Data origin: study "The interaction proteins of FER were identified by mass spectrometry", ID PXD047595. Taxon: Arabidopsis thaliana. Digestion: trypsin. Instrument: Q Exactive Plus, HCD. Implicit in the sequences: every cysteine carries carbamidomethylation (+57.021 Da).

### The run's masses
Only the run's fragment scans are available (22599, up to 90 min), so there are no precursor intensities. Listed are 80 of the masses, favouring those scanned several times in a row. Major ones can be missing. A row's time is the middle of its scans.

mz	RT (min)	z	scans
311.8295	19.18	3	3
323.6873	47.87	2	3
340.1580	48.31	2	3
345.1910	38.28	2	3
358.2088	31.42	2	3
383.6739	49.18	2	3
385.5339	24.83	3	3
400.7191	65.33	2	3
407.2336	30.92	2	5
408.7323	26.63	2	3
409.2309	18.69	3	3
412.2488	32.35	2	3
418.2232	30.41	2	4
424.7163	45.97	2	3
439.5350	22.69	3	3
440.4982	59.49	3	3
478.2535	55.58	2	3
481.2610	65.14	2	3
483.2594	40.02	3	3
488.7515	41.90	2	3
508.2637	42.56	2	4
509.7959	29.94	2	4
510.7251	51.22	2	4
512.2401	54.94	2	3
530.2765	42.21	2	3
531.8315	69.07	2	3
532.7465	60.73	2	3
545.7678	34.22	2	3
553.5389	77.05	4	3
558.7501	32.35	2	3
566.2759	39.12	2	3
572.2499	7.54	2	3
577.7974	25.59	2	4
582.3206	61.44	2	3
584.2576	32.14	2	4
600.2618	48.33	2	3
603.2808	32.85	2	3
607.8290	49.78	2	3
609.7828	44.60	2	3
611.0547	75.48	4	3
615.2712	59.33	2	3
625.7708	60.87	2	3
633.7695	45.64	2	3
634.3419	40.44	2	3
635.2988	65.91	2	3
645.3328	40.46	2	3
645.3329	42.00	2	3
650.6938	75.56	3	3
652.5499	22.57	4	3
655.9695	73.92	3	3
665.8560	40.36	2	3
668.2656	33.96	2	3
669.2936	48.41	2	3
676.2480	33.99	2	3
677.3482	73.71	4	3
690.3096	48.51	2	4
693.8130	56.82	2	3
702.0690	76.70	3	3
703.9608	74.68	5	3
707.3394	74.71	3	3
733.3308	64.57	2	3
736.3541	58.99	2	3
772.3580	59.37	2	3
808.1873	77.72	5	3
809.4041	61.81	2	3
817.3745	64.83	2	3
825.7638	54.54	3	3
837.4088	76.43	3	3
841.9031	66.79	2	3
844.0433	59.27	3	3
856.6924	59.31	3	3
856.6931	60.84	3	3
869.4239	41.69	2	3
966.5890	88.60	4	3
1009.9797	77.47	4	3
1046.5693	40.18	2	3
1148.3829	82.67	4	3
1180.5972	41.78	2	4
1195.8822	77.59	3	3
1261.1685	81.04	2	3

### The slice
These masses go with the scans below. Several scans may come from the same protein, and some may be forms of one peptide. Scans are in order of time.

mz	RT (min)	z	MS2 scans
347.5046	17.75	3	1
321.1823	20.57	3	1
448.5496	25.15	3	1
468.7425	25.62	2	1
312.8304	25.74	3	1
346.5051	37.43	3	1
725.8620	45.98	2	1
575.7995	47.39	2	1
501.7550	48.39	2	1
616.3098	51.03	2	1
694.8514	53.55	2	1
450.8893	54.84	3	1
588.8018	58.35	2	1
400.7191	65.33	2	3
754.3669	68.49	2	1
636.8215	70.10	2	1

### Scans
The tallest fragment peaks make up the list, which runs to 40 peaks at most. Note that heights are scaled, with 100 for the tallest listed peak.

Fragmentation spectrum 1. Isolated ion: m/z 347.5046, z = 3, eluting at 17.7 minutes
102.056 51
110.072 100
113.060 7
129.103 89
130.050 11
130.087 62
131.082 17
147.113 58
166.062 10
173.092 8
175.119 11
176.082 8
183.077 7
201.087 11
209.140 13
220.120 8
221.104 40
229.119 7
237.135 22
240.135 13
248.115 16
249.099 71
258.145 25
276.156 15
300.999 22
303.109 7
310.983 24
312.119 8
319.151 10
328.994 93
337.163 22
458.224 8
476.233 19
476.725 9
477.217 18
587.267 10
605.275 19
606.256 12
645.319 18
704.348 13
Rank 1: AQHVEEAEK
Conf.: 99%
From: Large ribosomal subunit protein uL1z (RPL10AA, Q8VZB9) (or a close relative)
Assigned peaks:
147.113 → y1+
276.156 → y2+
476.233 → y4+
605.275 → y5+
704.348 → y6+
337.163 → b3+
129.103 → y1-H2O+
130.087 → y1-NH3+
258.145 → y2-H2O+
458.224 → y4-H2O+
587.267 → y5-H2O+
476.725 → y8-NH3++
183.077 → b2-NH3+
319.151 → b3-H2O+
102.056 → imm E
110.072 → imm H

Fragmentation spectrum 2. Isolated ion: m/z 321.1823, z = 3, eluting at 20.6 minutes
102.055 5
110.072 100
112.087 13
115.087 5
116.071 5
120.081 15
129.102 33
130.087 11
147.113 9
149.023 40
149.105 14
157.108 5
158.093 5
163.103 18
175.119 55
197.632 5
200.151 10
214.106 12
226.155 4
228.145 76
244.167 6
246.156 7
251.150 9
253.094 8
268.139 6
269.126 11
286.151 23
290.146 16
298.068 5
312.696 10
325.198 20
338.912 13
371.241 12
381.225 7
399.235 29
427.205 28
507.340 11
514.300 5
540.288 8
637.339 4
Rank 1: RAPPLHDR
Conf.: 99%
From: Urease accessory protein G (AT9943_LOCUS8474, A0A7G2EHD2)
Assigned peaks:
175.119 → y1+
290.146 → y2+
427.205 → y3+
214.106 → y3++
540.288 → y4+
637.339 → y5+
228.145 → b2+
325.198 → b3+
163.103 → b3++
157.108 → y1-H2O+
158.093 → y1-NH3+
200.151 → a2+
251.150 → LH internal
253.094 → HD internal
110.072 → imm H
112.087 → imm R-NH3

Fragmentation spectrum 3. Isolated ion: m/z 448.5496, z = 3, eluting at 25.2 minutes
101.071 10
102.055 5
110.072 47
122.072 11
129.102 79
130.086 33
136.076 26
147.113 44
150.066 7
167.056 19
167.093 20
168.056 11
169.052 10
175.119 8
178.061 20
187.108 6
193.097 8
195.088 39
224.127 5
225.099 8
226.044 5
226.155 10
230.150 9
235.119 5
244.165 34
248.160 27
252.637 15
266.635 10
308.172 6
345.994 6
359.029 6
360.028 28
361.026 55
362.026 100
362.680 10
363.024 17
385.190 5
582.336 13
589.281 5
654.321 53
Rank 1: GHLSHGYQTDTK
Conf.: 99%
From: Serine hydroxymethyltransferase 1, mitochondrial (SHM1, Q9SZJ5) (or a close relative)
Assigned peaks:
147.113 → y1+
248.160 → y2+
195.088 → b2+
308.172 → b3+
266.635 → b5++
589.281 → b6+
129.102 → y1-H2O+
130.086 → y1-NH3+
230.150 → y2-H2O+
167.093 → a2+
101.071 → imm Q
110.072 → imm H
136.076 → imm Y

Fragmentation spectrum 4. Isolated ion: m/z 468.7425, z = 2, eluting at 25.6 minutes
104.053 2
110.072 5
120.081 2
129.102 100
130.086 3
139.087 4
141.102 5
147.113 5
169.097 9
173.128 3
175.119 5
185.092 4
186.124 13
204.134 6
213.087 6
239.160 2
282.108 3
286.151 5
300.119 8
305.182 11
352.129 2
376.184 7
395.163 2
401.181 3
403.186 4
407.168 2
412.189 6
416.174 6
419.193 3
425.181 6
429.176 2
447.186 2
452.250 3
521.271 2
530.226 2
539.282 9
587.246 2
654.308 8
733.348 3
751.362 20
Rank 1: GKPDSFTGK
Conf.: 99%
From: Oxygen-evolving enhancer protein 1-1, chloroplastic (PSBO1, P23321)
Assigned peaks:
147.113 → y1+
204.134 → y2+
305.182 → y3+
452.250 → y4+
539.282 → y5+
654.308 → y6+
751.362 → y7+
376.184 → y7++
186.124 → b2+
733.348 → b7+
129.102 → y1-H2O+
130.086 → y1-NH3+
521.271 → y5-H2O+
169.097 → b2-NH3+
282.108 → PDS-H2O internal
300.119 → PDS internal
447.186 → PDSF internal
120.081 → imm F

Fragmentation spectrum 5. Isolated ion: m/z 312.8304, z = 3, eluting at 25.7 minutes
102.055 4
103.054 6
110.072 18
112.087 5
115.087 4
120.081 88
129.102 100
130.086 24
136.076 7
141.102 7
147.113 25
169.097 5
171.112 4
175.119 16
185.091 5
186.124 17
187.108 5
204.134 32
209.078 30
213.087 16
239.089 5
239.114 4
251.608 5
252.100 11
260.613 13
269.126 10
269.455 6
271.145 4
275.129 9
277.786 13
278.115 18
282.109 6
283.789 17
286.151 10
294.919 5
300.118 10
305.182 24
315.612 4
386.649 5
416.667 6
Same neutral mass as scan 4, in a different charge state and at about the same time. Shared peaks include scan 4's b2+, y1+, y2+ and y3+.
Rank 1: GKPDSFTGK
Conf.: 95%
From: Oxygen-evolving enhancer protein 1-1, chloroplastic (PSBO1, P23321)
Assigned peaks:
147.113 → y1+
204.134 → y2+
305.182 → y3+
186.124 → b2+
129.102 → y1-H2O+
130.086 → y1-NH3+
187.108 → y2-NH3+
169.097 → b2-NH3+
282.109 → PDS-H2O internal
300.118 → PDS internal
120.081 → imm F

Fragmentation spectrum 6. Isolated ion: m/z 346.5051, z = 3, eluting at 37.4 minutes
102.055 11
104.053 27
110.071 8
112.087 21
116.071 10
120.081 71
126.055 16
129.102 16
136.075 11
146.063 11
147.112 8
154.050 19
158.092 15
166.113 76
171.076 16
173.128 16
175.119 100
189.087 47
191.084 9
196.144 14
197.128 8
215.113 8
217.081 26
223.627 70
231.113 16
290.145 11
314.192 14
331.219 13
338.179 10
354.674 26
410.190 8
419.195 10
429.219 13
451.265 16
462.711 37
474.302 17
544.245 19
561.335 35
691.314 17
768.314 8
Rank 1: LSEFDDRR
Conf.: 99%
From: Leucine-rich repeat extensin-like protein 4 (LRX4, Q9LHF1)
Assigned peaks:
175.119 → y1+
331.219 → y2+
166.113 → y2++
223.627 → y3++
354.674 → y5++
419.195 → y6++
462.711 → y7++
158.092 → y1-NH3+
314.192 → y2-NH3+
429.219 → y3-NH3+
215.113 → y3-NH3++
544.245 → y4-NH3+
691.314 → y5-NH3+
410.190 → y6-H2O++
173.128 → a2+
189.087 → SE-CO internal
217.081 → SE internal
102.055 → imm E
112.087 → imm R-NH3
120.081 → imm F

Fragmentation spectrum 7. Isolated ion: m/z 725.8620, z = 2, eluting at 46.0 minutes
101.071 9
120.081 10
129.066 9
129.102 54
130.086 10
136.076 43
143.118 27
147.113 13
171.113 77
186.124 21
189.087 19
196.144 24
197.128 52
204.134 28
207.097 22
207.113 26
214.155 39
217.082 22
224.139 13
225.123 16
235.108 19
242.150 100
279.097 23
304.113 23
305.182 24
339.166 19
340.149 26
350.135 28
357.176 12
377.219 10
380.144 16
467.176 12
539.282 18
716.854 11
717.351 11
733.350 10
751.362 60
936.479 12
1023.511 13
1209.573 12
Against scan 4, this peptide measures about 514.24 Da heavier. Shared peaks include that scan's y1+, y2+, y3+, y5+ and y7+.
Rank 1: QLDASGKPDSFTGK
Conf.: 99%
From: Oxygen-evolving enhancer protein 1-1, chloroplastic (PSBO1, P23321)
Assigned peaks:
147.113 → y1+
204.134 → y2+
305.182 → y3+
539.282 → y5+
751.362 → y7+
936.479 → y9+
1023.511 → y10+
1209.573 → y12+
242.150 → b2+
357.176 → b3+
129.102 → y1-H2O+
130.086 → y1-NH3+
186.124 → y2-H2O+
733.350 → y7-H2O+
224.139 → b2-H2O+
225.123 → b2-NH3+
339.166 → b3-H2O+
340.149 → b3-NH3+
101.071 → a1+
214.155 → a2+
716.854 → parent-H2O++
717.351 → parent-NH3++
207.113 → SF-CO internal
235.108 → SF internal
350.135 → DSF internal
120.081 → imm F

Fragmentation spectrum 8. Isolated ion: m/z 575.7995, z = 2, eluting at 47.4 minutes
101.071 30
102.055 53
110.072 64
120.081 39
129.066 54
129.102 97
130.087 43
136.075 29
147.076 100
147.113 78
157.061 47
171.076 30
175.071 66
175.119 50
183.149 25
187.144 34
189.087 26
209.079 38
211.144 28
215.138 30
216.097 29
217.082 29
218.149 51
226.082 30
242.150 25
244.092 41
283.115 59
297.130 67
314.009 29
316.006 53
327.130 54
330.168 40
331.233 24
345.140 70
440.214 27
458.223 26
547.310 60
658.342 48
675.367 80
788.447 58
Rank 1: SSSTIQSEIAK
Conf.: 99%
From: Serine hydroxymethyltransferase 1, mitochondrial (SHM1, Q9SZJ5)
Assigned peaks:
147.113 → y1+
218.149 → y2+
331.233 → y3+
547.310 → y5+
675.367 → y6+
788.447 → y7+
175.071 → b2+
129.102 → y1-H2O+
130.087 → y1-NH3+
658.342 → y6-NH3+
157.061 → b2-H2O+
244.092 → b3-H2O+
345.140 → b4-H2O+
458.223 → b5-H2O+
147.076 → a2+
171.076 → ST-H2O internal
187.144 → TI-CO internal
189.087 → ST internal
215.138 → TI internal
216.097 → QS internal
217.082 → SE internal
242.150 → IQ internal
330.168 → SEI internal
101.071 → imm Q
102.055 → imm E

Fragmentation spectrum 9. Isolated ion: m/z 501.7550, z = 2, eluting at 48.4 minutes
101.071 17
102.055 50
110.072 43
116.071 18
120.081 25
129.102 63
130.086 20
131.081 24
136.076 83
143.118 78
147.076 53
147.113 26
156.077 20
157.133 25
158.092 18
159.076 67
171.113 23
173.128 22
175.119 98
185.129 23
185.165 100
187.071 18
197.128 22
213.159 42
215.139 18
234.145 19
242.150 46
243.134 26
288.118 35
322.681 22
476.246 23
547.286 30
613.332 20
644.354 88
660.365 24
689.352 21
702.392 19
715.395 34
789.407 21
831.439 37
Rank 1: TGEAPVCLR
Conf.: 98%
From: Leucine-rich repeat extensin-like protein 4 (LRX4, Q9LHF1) (or a close relative)
Assigned peaks:
175.119 → y1+
644.354 → y5+
322.681 → y5++
715.395 → y6+
159.076 → b2+
288.118 → b3+
158.092 → y1-NH3+
131.081 → a2+
102.055 → imm E

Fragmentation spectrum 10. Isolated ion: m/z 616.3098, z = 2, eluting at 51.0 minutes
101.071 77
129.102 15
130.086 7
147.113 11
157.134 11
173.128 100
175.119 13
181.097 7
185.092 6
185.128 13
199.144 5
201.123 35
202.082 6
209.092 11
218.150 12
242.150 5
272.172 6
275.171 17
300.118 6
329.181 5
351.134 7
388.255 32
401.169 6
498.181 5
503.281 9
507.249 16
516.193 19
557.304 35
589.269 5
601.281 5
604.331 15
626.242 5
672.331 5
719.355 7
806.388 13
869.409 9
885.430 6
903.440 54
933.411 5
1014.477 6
Rank 1: SLQPSDTDLGAK
Conf.: 99%
From: Oxygen-evolving enhancer protein 1-1, chloroplastic (PSBO1, P23321) (or a close relative)
Assigned peaks:
147.113 → y1+
218.150 → y2+
275.171 → y3+
388.255 → y4+
503.281 → y5+
604.331 → y6+
719.355 → y7+
806.388 → y8+
903.440 → y9+
201.123 → b2+
329.181 → b3+
1014.477 → b10+
129.102 → y1-H2O+
130.086 → y1-NH3+
885.430 → y9-H2O+
507.249 → y10-H2O++
173.128 → a2+
185.092 → PS internal
242.150 → LQ internal
300.118 → PSD internal
401.169 → PSDT internal
516.193 → PSDTD internal
101.071 → imm Q

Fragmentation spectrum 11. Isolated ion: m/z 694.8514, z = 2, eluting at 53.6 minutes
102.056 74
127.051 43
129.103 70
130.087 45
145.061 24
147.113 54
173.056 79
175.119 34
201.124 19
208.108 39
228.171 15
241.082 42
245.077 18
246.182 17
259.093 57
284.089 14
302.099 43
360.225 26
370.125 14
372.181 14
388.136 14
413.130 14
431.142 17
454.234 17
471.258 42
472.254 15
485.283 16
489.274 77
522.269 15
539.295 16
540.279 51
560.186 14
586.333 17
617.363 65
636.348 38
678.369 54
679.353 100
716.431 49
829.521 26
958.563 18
Rank 1: GDEEELVKENVK
Conf.: 99%
From: Oxygen-evolving enhancer protein 1-1, chloroplastic (PSBO1, P23321)
Assigned peaks:
147.113 → y1+
246.182 → y2+
360.225 → y3+
617.363 → y5+
716.431 → y6+
829.521 → y7+
958.563 → y8+
173.056 → b2+
302.099 → b3+
431.142 → b4+
560.186 → b5+
129.103 → y1-H2O+
130.087 → y1-NH3+
228.171 → y2-H2O+
471.258 → y4-H2O+
284.089 → b3-H2O+
413.130 → b4-H2O+
145.061 → a2+
241.082 → EE-H2O internal
245.077 → DE internal
259.093 → EE internal
370.125 → EEE-H2O internal
388.136 → EEE internal
102.056 → imm E

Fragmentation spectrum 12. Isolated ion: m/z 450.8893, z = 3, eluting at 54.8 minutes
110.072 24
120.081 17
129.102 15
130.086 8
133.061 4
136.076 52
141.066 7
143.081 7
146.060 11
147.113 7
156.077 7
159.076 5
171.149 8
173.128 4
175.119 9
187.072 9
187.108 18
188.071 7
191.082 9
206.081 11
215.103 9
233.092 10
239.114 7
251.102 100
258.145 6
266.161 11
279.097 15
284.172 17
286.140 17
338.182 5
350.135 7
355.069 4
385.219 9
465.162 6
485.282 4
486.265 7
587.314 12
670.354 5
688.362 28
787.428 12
Rank 1: DYADVVTTTTHK
Conf.: 99%
From: Serine hydroxymethyltransferase 1, mitochondrial (SHM1, Q9SZJ5)
Assigned peaks:
147.113 → y1+
284.172 → y2+
385.219 → y3+
486.265 → y4+
587.314 → y5+
688.362 → y6+
787.428 → y7+
279.097 → b2+
350.135 → b3+
465.162 → b4+
129.102 → y1-H2O+
130.086 → y1-NH3+
266.161 → y2-H2O+
670.354 → y6-H2O+
251.102 → a2+
159.076 → AD-CO internal
187.072 → AD internal
187.108 → DV-CO internal
215.103 → DV internal
239.114 → TH internal
286.140 → ADV internal
110.072 → imm H
136.076 → imm Y

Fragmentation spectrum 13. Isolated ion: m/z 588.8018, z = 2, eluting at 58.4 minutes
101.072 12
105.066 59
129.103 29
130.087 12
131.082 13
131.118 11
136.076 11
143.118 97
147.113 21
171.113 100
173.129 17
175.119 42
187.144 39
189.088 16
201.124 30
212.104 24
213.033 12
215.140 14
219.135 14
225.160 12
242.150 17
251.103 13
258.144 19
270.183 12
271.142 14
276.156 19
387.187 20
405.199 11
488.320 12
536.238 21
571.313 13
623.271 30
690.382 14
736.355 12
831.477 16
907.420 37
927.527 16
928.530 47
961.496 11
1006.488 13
Rank 1: VAVGNLSMEEK
Conf.: 99%
From: Large ribosomal subunit protein uL1z (RPL10AA, Q8VZB9) (or a close relative)
Assigned peaks:
147.113 → y1+
276.156 → y2+
405.199 → y3+
536.238 → y4+
623.271 → y5+
736.355 → y6+
907.420 → y8+
1006.488 → y9+
171.113 → b2+
270.183 → b3+
129.103 → y1-H2O+
130.087 → y1-NH3+
258.144 → y2-H2O+
387.187 → y3-H2O+
143.118 → a2+
173.129 → LS-CO internal
201.124 → LS internal
271.142 → VGN internal

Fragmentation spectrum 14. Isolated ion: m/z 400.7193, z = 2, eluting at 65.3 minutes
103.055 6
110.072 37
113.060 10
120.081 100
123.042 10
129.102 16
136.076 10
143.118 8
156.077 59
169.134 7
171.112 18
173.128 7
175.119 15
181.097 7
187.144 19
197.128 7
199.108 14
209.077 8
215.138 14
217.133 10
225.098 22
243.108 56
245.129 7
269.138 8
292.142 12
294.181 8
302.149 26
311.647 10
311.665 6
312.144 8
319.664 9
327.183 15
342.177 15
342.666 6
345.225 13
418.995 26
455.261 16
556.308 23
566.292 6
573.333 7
Rank 1: FPTLVSH
Conf.: 99%
From: Large ribosomal subunit protein uL1z (RPL10AA, Q8VZB9) (or a close relative)
Assigned peaks:
156.077 → y1+
243.108 → y2+
342.177 → y3+
455.261 → y4+
556.308 → y5+
327.183 → y6++
245.129 → b2+
225.098 → y2-H2O+
217.133 → a2+
171.112 → PT-CO internal
181.097 → PT-H2O internal
187.144 → TL-CO internal
197.128 → TL-H2O internal
199.108 → PT internal
215.138 → TL internal
110.072 → imm H
120.081 → imm F

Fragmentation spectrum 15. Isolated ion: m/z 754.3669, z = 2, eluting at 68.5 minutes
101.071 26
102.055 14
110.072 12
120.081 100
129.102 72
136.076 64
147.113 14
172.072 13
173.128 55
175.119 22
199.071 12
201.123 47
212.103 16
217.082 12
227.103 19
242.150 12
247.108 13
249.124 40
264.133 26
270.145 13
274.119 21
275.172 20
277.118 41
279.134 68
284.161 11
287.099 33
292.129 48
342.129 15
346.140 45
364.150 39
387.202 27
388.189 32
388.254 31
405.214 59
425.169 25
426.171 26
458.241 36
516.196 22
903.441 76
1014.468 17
Relative to scan 10, this peptide measures about 276.11 Da heavier. Recurring here: that scan's y1+, y3+, y4+ and y9+.
Rank 1: FESLQPSDTDLGAK
Conf.: 90%
From: Oxygen-evolving enhancer protein 1-1, chloroplastic (PSBO1, P23321) (or a close relative)
Assigned peaks:
147.113 → y1+
275.172 → y3+
388.254 → y4+
903.441 → y9+
277.118 → b2+
364.150 → b3+
129.102 → y1-H2O+
201.123 → y2-NH3+
1014.468 → y10-NH3+
346.140 → b3-H2O+
249.124 → a2+
242.150 → LGA internal
516.196 → PSDTD internal
101.071 → imm Q
102.055 → imm E
120.081 → imm F

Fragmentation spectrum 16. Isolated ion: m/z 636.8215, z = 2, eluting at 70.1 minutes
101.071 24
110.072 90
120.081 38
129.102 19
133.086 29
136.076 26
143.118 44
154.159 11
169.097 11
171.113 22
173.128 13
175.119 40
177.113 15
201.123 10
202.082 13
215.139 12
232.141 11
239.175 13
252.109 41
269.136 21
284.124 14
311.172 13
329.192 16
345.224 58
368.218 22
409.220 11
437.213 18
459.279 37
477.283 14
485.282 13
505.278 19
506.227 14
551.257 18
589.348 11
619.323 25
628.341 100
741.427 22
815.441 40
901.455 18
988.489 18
Rank 1: GLNSCLPADIGR
Conf.: 99%
From: Leucine-rich repeat extensin-like protein 4 (LRX4, Q9LHF1)
Assigned peaks:
175.119 → y1+
232.141 → y2+
345.224 → y3+
628.341 → y6+
741.427 → y7+
901.455 → y8+
988.489 → y9+
171.113 → b2+
143.118 → a2+
284.124 → PAD internal

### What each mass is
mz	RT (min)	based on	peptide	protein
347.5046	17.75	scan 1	AQHVEEAEK	RPL10AA (or a close relative)
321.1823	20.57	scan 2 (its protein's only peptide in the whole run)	RAPPLHDR	Urease accessory protein G (A0A7G2EHD2) (rests on one peptide)
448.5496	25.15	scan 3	GHLSHGYQTDTK	SHM1 (or a close relative)
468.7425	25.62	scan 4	GKPDSFTGK	PSBO1
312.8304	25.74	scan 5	GKPDSFTGK	PSBO1
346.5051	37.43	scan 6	LSEFDDRR	LRX4
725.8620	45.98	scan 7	QLDASGKPDSFTGK	PSBO1
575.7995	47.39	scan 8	SSSTIQSEIAK	SHM1
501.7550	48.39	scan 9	TGEAPVCLR	LRX4 (or a close relative)
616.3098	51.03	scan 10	SLQPSDTDLGAK	PSBO1 (or a close relative)
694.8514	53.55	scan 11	GDEEELVKENVK	PSBO1
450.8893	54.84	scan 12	DYADVVTTTTHK	SHM1
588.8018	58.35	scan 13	VAVGNLSMEEK	RPL10AA (or a close relative)
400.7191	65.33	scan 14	FPTLVSH	RPL10AA (or a close relative)
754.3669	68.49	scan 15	FESLQPSDTDLGAK	PSBO1 (or a close relative)
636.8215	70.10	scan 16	GLNSCLPADIGR	LRX4

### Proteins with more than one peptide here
- Scans 1, 13 and 14: 3 peptides of Large ribosomal subunit protein uL1z (RPL10AA, Q8VZB9). These scans cover residues 70-78, 133-139 and 166-176 of its 216 residues. Each could also come from a close relative.
- Scans 3, 8 and 12: 3 peptides of Serine hydroxymethyltransferase 1, mitochondrial (SHM1, Q9SZJ5). These scans cover residues 176-187, 275-286 and 481-491 of its 517 residues. 1 of the peptides could also come from a close relative.
- Scans 4, 5, 7, 10, 11 and 15: 5 peptides of Oxygen-evolving enhancer protein 1-1, chloroplastic (PSBO1, P23321). These scans cover residues 217-230, 265-276 and 303-316 of its 332 residues. 2 of the peptides could also come from a close relative.
- Scans 6, 9 and 16: 3 peptides of Leucine-rich repeat extensin-like protein 4 (LRX4, Q9LHF1). These scans cover residues 275-286 and 349-365 of its 494 residues. 1 of the peptides could also come from a close relative.